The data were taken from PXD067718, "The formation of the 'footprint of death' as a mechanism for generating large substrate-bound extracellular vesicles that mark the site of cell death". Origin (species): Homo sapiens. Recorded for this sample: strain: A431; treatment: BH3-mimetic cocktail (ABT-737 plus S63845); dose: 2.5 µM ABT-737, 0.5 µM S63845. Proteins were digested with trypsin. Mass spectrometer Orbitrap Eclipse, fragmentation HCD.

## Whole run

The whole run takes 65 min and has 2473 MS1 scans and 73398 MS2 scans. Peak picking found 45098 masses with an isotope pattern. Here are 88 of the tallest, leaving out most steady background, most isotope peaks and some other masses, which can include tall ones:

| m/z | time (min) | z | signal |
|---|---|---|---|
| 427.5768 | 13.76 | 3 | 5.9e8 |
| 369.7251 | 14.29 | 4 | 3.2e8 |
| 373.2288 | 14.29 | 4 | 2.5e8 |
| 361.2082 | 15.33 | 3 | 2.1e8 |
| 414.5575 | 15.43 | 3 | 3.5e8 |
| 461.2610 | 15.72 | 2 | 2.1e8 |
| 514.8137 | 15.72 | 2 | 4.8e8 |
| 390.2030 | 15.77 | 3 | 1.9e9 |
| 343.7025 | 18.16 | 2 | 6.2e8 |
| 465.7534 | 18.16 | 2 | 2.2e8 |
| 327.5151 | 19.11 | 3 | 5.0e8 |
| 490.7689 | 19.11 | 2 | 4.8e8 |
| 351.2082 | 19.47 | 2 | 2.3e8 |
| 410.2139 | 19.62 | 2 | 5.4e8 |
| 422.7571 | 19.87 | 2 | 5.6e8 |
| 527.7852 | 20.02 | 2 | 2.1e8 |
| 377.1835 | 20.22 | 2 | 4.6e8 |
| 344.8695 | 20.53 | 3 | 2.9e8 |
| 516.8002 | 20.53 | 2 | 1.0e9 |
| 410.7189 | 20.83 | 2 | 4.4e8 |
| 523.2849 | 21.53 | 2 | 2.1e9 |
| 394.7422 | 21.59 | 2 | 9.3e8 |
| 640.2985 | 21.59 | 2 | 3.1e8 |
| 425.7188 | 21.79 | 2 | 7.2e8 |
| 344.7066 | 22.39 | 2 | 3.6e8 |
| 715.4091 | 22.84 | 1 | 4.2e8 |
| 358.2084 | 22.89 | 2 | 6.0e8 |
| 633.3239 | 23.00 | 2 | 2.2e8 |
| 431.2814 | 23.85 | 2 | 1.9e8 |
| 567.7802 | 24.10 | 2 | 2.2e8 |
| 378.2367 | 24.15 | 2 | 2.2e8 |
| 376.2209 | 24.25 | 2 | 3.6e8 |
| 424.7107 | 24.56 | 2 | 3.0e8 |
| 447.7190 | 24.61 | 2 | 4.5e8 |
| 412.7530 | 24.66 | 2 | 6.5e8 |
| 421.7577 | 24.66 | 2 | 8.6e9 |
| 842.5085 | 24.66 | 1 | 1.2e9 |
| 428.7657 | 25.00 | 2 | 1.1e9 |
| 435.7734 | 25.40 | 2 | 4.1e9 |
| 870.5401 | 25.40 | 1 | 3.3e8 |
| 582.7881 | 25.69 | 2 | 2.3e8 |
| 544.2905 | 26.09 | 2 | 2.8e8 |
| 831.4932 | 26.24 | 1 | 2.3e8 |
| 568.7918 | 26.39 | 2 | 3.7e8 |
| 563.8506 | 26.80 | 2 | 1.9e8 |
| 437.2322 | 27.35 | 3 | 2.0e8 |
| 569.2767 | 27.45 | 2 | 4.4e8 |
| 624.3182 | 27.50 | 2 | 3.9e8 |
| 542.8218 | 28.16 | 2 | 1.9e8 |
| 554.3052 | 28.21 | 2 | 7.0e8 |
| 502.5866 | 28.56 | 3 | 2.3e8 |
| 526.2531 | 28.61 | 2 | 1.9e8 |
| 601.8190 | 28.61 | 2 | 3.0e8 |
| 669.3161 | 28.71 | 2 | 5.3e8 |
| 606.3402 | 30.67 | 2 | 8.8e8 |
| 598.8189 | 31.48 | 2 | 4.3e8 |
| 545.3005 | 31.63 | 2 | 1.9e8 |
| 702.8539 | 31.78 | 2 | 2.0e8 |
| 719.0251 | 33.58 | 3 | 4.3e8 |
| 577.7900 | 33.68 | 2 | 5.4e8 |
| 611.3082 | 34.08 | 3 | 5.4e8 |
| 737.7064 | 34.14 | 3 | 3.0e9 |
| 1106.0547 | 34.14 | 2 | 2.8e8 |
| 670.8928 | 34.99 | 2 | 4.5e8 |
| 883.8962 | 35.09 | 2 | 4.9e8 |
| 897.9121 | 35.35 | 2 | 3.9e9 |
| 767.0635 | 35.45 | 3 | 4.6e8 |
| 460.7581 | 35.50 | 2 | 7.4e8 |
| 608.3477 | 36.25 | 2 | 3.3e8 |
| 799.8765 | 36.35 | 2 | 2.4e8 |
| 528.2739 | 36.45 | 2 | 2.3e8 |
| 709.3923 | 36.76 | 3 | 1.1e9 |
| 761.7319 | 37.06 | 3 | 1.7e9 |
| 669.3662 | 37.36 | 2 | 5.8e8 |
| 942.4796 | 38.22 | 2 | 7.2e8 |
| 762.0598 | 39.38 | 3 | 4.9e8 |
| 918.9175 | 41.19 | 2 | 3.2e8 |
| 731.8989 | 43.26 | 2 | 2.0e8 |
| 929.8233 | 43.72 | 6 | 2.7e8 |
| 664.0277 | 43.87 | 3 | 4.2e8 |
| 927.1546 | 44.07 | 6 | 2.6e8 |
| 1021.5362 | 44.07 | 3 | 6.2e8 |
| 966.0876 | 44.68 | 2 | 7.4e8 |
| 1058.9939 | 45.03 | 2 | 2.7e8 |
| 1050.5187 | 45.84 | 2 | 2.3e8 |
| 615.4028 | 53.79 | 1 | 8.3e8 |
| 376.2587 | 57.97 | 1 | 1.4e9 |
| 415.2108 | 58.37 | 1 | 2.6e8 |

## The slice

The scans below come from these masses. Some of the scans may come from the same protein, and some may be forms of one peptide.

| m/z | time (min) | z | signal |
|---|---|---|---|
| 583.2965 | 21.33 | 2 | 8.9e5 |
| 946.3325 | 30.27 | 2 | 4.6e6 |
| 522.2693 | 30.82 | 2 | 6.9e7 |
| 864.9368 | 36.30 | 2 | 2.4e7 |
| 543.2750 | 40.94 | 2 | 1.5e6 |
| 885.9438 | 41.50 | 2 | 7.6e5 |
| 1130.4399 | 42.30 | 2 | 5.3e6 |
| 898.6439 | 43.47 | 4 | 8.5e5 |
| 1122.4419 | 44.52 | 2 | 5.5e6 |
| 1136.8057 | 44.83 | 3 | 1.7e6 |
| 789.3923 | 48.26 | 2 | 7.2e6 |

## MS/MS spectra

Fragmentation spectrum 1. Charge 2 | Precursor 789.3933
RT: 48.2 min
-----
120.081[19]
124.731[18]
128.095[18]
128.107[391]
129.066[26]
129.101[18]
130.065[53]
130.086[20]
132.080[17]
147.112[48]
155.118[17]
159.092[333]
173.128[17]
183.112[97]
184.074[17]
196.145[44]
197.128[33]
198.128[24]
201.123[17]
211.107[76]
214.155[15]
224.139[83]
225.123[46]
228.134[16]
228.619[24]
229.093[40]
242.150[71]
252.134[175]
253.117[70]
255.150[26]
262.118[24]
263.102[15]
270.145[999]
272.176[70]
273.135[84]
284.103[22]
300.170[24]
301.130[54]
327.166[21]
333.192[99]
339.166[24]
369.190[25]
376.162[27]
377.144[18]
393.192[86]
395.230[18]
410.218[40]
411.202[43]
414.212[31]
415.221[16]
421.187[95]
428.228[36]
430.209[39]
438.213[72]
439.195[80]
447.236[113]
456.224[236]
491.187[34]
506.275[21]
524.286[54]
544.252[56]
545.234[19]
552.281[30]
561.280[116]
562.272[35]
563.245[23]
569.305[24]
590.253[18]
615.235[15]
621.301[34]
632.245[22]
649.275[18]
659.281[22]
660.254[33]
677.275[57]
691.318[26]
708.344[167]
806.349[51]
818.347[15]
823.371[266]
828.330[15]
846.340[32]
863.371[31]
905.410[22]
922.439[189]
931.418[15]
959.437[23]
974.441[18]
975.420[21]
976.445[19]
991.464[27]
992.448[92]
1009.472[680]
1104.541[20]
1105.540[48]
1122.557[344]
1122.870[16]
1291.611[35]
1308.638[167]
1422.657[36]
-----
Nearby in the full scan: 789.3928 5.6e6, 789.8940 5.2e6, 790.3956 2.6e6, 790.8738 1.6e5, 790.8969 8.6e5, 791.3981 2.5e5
Assigned peaks:
147.112 → y1
333.192 → y2
447.236 → y3
561.280 → y4
708.344 → y5
823.371 → y6
922.439 → y7
1009.472 → y8
1122.557 → y9
1308.638 → y10
270.145 → b2
456.224 → b3
569.305 → b4
129.101 → y1-H2O
130.086 → y1-NH3
430.209 → y3-NH3
544.252 → y4-NH3
691.318 → y5-NH3
806.349 → y6-NH3
905.410 → y7-NH3
991.464 → y8-H2O
992.448 → y8-NH3
1104.541 → y9-H2O
1105.540 → y9-NH3
1291.611 → y10-NH3
252.134 → b2-H2O
253.117 → b2-NH3
438.213 → b3-H2O
439.195 → b3-NH3
552.281 → b4-NH3
128.107 → a1
242.150 → a2
428.228 → a3
173.128 → int. LS-CO
183.112 → int. LS-H2O
201.123 → int. LS
229.093 → int. NN
262.118 → int. FN
263.102 → int. DF
272.176 → int. WL-CO
273.135 → int. NW-CO
300.170 → int. WL
301.130 → int. NW
376.162 → int. FNN
377.144 → int. DFN
414.212 → int. NWL
415.221 → int. LSVD
491.187 → int. DFNN
120.081 → immonium F
159.092 → immonium W
Assignment: [Acetyl]-LNWLSVDFNNWK (0.35)

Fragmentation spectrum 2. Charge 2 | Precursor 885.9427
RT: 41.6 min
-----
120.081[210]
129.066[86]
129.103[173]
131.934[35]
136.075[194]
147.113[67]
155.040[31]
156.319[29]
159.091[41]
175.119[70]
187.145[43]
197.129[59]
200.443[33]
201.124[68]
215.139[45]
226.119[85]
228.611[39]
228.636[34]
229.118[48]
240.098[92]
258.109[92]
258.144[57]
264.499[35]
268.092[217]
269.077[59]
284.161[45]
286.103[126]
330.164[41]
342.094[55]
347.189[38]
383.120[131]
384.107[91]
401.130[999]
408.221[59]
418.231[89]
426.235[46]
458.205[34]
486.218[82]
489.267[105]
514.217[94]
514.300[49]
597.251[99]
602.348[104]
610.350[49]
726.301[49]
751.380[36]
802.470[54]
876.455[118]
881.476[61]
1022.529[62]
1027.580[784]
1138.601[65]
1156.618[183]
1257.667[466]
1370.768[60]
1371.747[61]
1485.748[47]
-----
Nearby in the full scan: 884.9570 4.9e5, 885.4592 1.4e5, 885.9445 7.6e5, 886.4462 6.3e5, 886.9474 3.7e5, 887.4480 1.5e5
Assigned peaks:
147.113 → y1
347.189 → y3
418.231 → y4
489.267 → y5
602.348 → y6
802.470 → y8
1027.580 → y10
514.300 → y10++
1156.618 → y11
1257.667 → y12
1370.768 → y13
286.103 → b2
401.130 → b3
514.217 → b4
129.103 → y1-H2O
258.144 → y2-H2O
330.164 → y3-NH3
1138.601 → y11-H2O
268.092 → b2-H2O
269.077 → b2-NH3
383.120 → b3-H2O
384.107 → b3-NH3
597.251 → b5-H2O
726.301 → b6-H2O
129.066 → a1
258.109 → a2
486.218 → a4
187.145 → int. IT-CO
197.129 → int. IT-H2O
201.124 → int. SI
215.139 → int. IT
226.119 → int. PQ
229.118 → int. DI
426.235 → int. PQSI
Assignment: [Acetyl]-NEDITEPQSILAAAEK (0.65)

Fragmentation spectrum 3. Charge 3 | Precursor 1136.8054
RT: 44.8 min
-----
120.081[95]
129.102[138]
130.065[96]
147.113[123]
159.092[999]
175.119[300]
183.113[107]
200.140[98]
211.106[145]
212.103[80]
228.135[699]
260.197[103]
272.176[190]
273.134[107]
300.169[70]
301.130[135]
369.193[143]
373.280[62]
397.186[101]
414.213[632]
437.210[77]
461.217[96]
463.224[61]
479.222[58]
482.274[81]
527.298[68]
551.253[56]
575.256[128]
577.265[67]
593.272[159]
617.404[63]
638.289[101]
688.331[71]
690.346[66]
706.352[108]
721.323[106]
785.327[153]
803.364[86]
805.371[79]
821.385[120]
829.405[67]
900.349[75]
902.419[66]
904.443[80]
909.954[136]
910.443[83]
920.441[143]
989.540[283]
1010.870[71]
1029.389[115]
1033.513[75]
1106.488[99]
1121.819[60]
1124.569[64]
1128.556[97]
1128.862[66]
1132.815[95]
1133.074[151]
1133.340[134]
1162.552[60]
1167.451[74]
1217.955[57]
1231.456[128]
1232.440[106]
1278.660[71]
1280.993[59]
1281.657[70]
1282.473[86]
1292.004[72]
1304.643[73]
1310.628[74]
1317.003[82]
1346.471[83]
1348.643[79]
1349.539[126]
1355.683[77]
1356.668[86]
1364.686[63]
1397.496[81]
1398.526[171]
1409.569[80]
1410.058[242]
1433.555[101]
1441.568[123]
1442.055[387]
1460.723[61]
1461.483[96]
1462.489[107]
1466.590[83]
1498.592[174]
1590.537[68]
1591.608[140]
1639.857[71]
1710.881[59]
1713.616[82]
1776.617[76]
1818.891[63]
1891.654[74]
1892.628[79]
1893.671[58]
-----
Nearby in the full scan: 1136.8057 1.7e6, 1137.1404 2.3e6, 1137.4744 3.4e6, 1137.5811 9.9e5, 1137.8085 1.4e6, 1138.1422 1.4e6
Assigned peaks:
175.119 → y1
437.210 → y3
551.253 → y4
638.289 → y5
785.327 → y6
900.349 → y7
1029.389 → y8
1231.456 → y10
1346.471 → y11
1461.483 → y12
1590.537 → y13
1776.617 → y14
1891.654 → y15
1441.568 → y23++
228.135 → b2
414.213 → b3
527.298 → b4
1818.891 → b14
721.323 → y6-CH4SO
1167.451 → y10-CH4SO
1282.473 → y20-NH3++
1409.569 → y23-CH4SO++
211.106 → b2-NH3
397.186 → b3-NH3
200.140 → a2
120.081 → immonium F
159.092 → immonium W
1462.489 → y12 M+1
Assignment: LNWLSVDFNNWKDWEDDSDEDM[Oxidation]SNFDR (0.99)

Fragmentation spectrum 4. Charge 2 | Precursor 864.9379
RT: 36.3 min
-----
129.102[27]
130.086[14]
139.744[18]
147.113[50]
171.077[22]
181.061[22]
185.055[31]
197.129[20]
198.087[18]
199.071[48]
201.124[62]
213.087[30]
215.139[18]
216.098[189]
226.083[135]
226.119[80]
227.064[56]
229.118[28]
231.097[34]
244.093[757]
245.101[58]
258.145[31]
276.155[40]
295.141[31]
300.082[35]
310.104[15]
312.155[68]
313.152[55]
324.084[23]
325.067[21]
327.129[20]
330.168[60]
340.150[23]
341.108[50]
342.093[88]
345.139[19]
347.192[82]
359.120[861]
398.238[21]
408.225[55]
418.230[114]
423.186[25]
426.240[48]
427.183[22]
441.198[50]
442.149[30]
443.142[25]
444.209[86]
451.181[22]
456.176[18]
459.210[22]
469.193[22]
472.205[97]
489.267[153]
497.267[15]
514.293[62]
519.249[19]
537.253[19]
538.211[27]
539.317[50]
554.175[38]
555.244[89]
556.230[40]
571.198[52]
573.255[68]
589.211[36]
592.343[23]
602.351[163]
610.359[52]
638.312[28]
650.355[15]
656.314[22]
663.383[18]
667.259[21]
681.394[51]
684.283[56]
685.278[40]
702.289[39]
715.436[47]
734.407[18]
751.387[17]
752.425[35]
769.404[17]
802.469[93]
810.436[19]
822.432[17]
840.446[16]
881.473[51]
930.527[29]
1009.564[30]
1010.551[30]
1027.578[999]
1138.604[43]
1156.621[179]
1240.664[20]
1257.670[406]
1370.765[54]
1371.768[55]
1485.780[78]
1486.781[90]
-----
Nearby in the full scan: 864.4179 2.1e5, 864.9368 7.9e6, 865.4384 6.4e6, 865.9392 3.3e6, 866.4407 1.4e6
Assigned peaks:
147.113 → y1
276.155 → y2
347.192 → y3
418.230 → y4
489.267 → y5
602.351 → y6
715.436 → y7
802.469 → y8
930.527 → y9
1027.578 → y10
514.293 → y10++
1156.621 → y11
1257.670 → y12
1370.765 → y13
1485.780 → y14
244.093 → b2
359.120 → b3
472.205 → b4
573.255 → b5
702.289 → b6
129.102 → y1-H2O
130.086 → y1-NH3
258.145 → y2-H2O
330.168 → y3-NH3
1009.564 → y10-H2O
1010.551 → y10-NH3
1138.604 → y11-H2O
226.083 → b2-H2O
227.064 → b2-NH3
341.108 → b3-H2O
342.093 → b3-NH3
555.244 → b5-H2O
556.230 → b5-NH3
684.283 → b6-H2O
216.098 → a2
444.209 → a4
197.129 → int. IT-H2O
201.124 → int. SI
213.087 → int. TE-H2O
215.139 → int. IT
226.119 → int. PQ
229.118 → int. DI
231.097 → int. TE
295.141 → int. PQS-H2O
313.152 → int. PQS
459.210 → int. EDIT
539.317 → int. PQSIL
610.359 → int. PQSILA
1371.768 → y13 M+1
1486.781 → y14 M+1
Assignment: NEDITEPQSILAAAEK (0.99)

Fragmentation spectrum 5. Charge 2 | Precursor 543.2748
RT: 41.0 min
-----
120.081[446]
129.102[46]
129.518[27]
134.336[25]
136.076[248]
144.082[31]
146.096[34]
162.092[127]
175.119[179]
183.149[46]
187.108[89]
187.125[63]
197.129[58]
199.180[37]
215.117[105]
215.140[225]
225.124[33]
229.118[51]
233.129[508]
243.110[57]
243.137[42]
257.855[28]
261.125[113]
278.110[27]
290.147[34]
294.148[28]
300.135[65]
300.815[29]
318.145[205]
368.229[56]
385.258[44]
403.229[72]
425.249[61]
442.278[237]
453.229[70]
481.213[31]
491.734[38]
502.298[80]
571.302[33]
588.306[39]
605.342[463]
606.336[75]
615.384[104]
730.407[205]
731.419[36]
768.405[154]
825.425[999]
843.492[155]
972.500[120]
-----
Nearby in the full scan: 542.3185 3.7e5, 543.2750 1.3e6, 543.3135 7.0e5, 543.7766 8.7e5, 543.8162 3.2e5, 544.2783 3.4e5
Assigned peaks:
175.119 → y1
385.258 → y3
442.278 → y4
605.342 → y5
768.405 → y6
825.425 → y7
972.500 → y8
261.125 → b2
318.145 → b3
481.213 → b4
368.229 → y3-NH3
425.249 → y4-NH3
243.110 → b2-H2O
300.135 → b3-H2O
233.129 → a2
290.147 → a3
120.081 → immonium F
136.076 → immonium Y
Assignment: [Acetyl]-AFGYYGPLR (0.85)

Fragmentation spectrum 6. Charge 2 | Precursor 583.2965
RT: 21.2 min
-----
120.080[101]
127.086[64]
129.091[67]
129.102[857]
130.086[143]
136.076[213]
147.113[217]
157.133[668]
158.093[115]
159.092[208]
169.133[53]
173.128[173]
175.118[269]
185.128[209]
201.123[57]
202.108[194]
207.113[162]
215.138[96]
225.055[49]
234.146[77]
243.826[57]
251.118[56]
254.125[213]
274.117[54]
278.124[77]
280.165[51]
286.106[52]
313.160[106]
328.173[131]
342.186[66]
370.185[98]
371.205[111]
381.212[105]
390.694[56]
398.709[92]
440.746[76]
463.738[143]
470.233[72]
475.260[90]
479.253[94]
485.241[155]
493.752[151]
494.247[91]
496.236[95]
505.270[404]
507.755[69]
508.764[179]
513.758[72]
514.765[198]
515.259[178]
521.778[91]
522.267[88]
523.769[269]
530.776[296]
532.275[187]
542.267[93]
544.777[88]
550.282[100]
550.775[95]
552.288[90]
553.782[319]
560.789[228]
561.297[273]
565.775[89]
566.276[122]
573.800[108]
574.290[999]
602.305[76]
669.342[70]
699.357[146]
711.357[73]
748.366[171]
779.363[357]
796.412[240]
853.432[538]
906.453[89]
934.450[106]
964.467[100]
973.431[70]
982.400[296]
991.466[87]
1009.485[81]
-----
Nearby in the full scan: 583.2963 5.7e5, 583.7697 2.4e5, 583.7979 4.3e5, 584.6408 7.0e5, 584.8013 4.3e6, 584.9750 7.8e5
Assigned peaks:
175.118 → y1
602.305 → y5
699.357 → y6
796.412 → y7
398.709 → y7++
853.432 → y8
505.270 → y9++
313.160 → b2
370.185 → b3
748.366 → b7
934.450 → b8
991.466 → b9
496.236 → b9++
158.093 → y1-NH3
342.186 → a3
906.453 → a8
574.290 → precursor-H2O++
159.092 → immonium W
Assignment: [Acetyl]-NRGPPPSWGR (0.75)

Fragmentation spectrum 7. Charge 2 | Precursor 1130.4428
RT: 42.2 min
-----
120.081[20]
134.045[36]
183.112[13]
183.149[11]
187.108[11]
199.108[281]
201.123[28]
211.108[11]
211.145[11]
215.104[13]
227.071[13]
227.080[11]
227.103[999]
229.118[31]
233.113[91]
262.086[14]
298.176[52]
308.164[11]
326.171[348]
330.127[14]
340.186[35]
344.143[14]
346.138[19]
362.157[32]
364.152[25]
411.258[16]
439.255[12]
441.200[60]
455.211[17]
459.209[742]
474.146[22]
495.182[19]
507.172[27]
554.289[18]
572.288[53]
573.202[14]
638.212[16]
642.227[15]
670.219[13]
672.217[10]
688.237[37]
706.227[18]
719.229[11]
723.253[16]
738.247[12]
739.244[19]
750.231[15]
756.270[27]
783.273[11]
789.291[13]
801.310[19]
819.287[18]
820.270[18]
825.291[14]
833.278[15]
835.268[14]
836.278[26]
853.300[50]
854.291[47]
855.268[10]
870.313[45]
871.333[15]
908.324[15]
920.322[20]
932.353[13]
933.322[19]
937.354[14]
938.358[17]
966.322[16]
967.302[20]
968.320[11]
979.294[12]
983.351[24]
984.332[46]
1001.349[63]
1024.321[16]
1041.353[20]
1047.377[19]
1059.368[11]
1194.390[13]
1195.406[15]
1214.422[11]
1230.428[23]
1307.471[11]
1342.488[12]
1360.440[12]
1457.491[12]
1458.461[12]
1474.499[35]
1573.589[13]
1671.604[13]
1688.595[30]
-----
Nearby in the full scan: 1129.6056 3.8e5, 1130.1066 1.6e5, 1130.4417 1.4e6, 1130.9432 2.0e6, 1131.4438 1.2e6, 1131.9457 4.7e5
Assigned peaks:
134.045 → y1
233.113 → y2
362.157 → y3
459.209 → y4
572.288 → y5
364.152 → b3
495.182 → b4
642.227 → b5
756.270 → b6
870.313 → b7
1001.349 → b8
1230.428 → b11
1474.499 → b13
1573.589 → b14
1688.595 → b15
215.104 → y2-H2O
344.143 → y3-H2O
441.200 → y4-H2O
554.289 → y5-H2O
346.138 → b3-H2O
738.247 → b6-H2O
739.244 → b6-NH3
853.300 → b7-NH3
937.354 → b8-CH4SO
983.351 → b8-H2O
984.332 → b8-NH3
1041.353 → b9-NH3
1457.491 → b13-NH3
326.171 → int. DLP
330.127 → int. DVD
340.186 → int. LPE
439.255 → int. LPEV
455.211 → int. DLPE
507.172 → int. MM[Oxidation]NN
120.081 → immonium F
Assignment: FSEMM[Oxidation]NNMGGDEDVDLPEVD (0.75); alternatively FSEM[Oxidation]MNNMGGDEDVDLPEVD (0.25)
These differ only in where the modification sits.

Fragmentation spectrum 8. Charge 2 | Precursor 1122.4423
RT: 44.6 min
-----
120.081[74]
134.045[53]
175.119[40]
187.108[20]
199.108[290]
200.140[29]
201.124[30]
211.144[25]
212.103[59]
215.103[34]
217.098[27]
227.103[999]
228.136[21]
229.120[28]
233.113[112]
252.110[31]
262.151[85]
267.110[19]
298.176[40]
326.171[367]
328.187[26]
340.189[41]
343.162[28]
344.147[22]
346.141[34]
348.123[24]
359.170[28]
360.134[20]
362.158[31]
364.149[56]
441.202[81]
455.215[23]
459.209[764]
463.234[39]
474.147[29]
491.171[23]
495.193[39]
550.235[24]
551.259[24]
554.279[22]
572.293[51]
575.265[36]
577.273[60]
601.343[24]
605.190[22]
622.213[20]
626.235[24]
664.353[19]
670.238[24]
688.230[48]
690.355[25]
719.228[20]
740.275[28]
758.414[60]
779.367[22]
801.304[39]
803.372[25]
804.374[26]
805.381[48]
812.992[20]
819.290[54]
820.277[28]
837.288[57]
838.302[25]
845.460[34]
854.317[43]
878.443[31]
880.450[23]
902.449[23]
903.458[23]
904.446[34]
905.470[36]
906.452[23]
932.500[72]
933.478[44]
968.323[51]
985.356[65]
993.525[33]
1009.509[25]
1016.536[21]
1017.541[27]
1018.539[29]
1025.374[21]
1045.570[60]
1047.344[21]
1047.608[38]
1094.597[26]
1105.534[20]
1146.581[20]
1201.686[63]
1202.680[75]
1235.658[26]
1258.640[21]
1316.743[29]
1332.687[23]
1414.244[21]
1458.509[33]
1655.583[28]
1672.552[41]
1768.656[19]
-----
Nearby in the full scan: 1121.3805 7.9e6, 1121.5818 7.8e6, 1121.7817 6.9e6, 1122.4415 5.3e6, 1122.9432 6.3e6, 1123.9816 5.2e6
Assigned peaks:
134.045 → y1
233.113 → y2
362.158 → y3
459.209 → y4
572.293 → y5
364.149 → b3
495.193 → b4
626.235 → b5
740.275 → b6
854.317 → b7
985.356 → b8
1458.509 → b13
215.103 → y2-H2O
344.147 → y3-H2O
441.202 → y4-H2O
554.279 → y5-H2O
217.098 → b2-H2O
346.141 → b3-H2O
837.288 → b7-NH3
968.323 → b8-NH3
1655.583 → b15-NH3
1768.656 → b16-NH3
326.171 → int. DLP
328.187 → int. VDL
340.189 → int. LPE
348.123 → int. SEM
360.134 → int. MNN
455.215 → int. DLPE
491.171 → int. MMNN
120.081 → immonium F
Assignment: FSEMMNNMGGDEDVDLPEVD (0.99)

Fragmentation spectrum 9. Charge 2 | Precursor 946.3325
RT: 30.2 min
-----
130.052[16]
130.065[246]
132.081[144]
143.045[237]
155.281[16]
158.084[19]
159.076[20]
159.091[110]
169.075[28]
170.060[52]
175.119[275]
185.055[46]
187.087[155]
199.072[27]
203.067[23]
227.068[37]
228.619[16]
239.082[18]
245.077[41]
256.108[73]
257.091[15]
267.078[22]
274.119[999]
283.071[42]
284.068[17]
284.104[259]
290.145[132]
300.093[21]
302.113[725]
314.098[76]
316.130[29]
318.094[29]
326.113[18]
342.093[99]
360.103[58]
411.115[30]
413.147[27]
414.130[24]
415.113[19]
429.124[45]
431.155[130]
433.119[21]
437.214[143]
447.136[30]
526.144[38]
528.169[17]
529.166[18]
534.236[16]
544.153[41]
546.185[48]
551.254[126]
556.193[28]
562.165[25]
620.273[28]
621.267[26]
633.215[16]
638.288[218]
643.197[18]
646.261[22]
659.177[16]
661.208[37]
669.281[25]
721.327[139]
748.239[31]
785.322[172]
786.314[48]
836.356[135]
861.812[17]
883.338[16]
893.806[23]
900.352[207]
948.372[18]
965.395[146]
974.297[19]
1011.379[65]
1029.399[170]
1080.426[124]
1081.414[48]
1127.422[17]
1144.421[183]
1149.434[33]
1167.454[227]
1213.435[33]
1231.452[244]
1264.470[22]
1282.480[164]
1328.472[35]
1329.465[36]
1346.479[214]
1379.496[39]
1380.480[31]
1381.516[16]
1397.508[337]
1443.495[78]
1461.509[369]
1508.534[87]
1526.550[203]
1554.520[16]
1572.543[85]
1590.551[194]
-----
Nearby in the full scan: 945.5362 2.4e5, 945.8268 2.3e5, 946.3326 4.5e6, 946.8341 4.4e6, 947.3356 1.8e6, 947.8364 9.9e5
Relative to scan 3, the neutral mass is about 1516.74 Da lighter. Shared peaks include scan 3's y5, y6, y7, y8, y10, y11, y12 and y13.
Assigned peaks:
175.119 → y1
290.145 → y2
437.214 → y3
551.254 → y4
638.288 → y5
785.322 → y6
900.352 → y7
1029.399 → y8
1144.421 → y9
1231.452 → y10
1346.479 → y11
1461.509 → y12
1590.551 → y13
302.113 → b2
431.155 → b3
546.185 → b4
661.208 → b5
748.239 → b6
534.236 → y4-NH3
620.273 → y5-H2O
621.267 → y5-NH3
721.327 → y6-CH4SO
836.356 → y7-CH4SO
965.395 → y8-CH4SO
1011.379 → y8-H2O
1080.426 → y9-CH4SO
1167.454 → y10-CH4SO
1213.435 → y10-H2O
1282.480 → y11-CH4SO
1328.472 → y11-H2O
1329.465 → y11-NH3
1397.508 → y12-CH4SO
1443.495 → y12-H2O
1526.550 → y13-CH4SO
1572.543 → y13-H2O
284.104 → b2-H2O
413.147 → b3-H2O
528.169 → b4-H2O
643.197 → b5-H2O
974.297 → b8-H2O
274.119 → a2
633.215 → a5
185.055 → int. DS-H2O
203.067 → int. DS
227.068 → int. ED-H2O
245.077 → int. ED
316.130 → int. WE
318.094 → int. DDS
342.093 → int. EDD-H2O
360.103 → int. EDD
433.119 → int. DDSD
447.136 → int. EDDS
159.091 → immonium W
Assignment: DWEDDSDEDM[Oxidation]SNFDR (0.99)

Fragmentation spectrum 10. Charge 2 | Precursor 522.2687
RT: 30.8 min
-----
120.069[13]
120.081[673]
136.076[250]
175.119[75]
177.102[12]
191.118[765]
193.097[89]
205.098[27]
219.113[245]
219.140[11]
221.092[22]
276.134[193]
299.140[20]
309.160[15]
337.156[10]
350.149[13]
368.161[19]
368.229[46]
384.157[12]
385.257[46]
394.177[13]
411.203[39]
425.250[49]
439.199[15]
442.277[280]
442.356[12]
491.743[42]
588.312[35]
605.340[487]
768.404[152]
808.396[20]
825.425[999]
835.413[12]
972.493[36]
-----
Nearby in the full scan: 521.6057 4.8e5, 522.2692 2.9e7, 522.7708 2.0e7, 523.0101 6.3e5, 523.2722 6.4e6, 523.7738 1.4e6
Relative to scan 5, this peptide measures about 42.01 Da lighter. Recurring here: that scan's y1, y3, y4, y5, y6, y7 and y8. Moved by the same mass: that scan's b2 to 219.113, b3 to 276.134, b4 to 439.199.
Assigned peaks:
175.119 → y1
385.257 → y3
442.277 → y4
605.340 → y5
768.404 → y6
825.425 → y7
972.493 → y8
219.113 → b2
276.134 → b3
439.199 → b4
368.229 → y3-NH3
425.250 → y4-NH3
588.312 → y5-NH3
808.396 → y7-NH3
191.118 → a2
411.203 → a4
177.102 → int. FG-CO
193.097 → int. GY-CO
205.098 → int. FG
221.092 → int. GY
368.161 → int. FGY
384.157 → int. GYY
120.081 → immonium F
136.076 → immonium Y
Assignment: AFGYYGPLR (0.99)

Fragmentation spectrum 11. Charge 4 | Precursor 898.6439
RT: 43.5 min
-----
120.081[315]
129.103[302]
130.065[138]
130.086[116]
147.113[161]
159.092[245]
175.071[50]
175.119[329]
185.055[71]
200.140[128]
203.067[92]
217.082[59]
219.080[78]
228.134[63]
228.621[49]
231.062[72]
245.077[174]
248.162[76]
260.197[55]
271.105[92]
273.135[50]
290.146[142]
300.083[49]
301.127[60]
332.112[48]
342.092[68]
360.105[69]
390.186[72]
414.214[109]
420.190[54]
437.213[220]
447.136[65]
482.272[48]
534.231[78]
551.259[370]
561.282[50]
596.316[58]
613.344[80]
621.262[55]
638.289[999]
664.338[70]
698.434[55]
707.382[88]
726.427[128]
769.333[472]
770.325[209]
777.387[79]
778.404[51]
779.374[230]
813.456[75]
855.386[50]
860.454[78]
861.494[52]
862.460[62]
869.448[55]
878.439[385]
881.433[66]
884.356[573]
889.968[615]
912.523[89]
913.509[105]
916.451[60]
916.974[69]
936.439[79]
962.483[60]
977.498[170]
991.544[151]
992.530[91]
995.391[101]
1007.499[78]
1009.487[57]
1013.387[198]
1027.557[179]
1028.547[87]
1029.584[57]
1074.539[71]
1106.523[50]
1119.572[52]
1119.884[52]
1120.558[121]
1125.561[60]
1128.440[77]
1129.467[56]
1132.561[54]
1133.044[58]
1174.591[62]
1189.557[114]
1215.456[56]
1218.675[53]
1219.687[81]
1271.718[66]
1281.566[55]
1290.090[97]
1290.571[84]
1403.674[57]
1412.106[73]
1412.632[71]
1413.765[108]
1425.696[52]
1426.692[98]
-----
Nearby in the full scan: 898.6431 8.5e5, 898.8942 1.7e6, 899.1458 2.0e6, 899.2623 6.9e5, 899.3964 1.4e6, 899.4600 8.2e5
Against scan 3, this peptide measures about 183.15 Da heavier. The peaks in common include that scan's y1, y3, y4 and y5.
Assigned peaks:
175.119 → y1
290.146 → y2
437.213 → y3
551.259 → y4
638.289 → y5
769.333 → y6
884.356 → y7
1013.387 → y8
1128.440 → y9
1215.456 → y10
200.140 → b2
613.344 → b5
726.427 → b6
813.456 → b7
912.523 → b8
1027.557 → b9
916.451 → b15++
1009.487 → b16++
1290.090 → b21++
1412.106 → b23++
420.190 → y3-NH3
534.231 → y4-NH3
621.262 → y5-NH3
995.391 → y8-H2O
596.316 → b5-NH3
1281.566 → b21-NH3++
698.434 → a6
175.071 → int. DS-CO
185.055 → int. DS-H2O
203.067 → int. DS
217.082 → int. ED-CO
219.080 → int. MS
228.134 → int. LN
231.062 → int. DD
245.077 → int. ED
273.135 → int. NW-CO
301.127 → int. NW
342.092 → int. EDD-H2O
360.105 → int. EDD
414.214 → int. LNW
447.136 → int. EDDS
120.081 → immonium F
159.092 → immonium W
Assignment: AKLNWLSVDFNNWKDWEDDSDEDMSNFDR (0.98)
Probable second peptide in the scan: LGEHNIDVLEGNEQFINAAKIITHPNFNGNTLDNDIM[Oxidation]LIK (5+, m/z 899.06): y1 147.113, y2 260.197, b6 664.338, b8 878.439, y8 977.498, b10 1120.558

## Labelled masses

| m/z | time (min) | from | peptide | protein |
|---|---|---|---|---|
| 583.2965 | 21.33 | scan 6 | [Acetyl]-NRGPPPSWGR (uncertain) | SRSF3, if the peptide is right |
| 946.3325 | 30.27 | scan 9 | DWEDDSDEDM[Oxidation]SNFDR | PTGES3 |
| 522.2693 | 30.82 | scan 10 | AFGYYGPLR | SRSF3 |
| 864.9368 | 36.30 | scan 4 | NEDITEPQSILAAAEK | GSTK1 |
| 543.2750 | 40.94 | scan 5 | [Acetyl]-AFGYYGPLR | SRSF3 |
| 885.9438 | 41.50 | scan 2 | [Acetyl]-NEDITEPQSILAAAEK (uncertain) | GSTK1, if the peptide is right |
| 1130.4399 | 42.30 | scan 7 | FSEMM[Oxidation]NNMGGDEDVDLPEVD (site uncertain) | PTGES3 |
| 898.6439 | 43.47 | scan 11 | AKLNWLSVDFNNWKDWEDDSDEDMSNFDR | PTGES3 |
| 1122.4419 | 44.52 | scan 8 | FSEMMNNMGGDEDVDLPEVD | PTGES3 |
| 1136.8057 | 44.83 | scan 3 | LNWLSVDFNNWKDWEDDSDEDM[Oxidation]SNFDR | PTGES3 |
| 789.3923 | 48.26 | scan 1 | [Acetyl]-LNWLSVDFNNWK (only a guess) | PTGES3, if the peptide is right |

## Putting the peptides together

- Scans 3, 7, 8, 9 and 11: 4 peptides of Prostaglandin E synthase 3 (PTGES3, Q15185). These scans cover residues 94-142 of its 160 residues. Scan 1 may belong here too.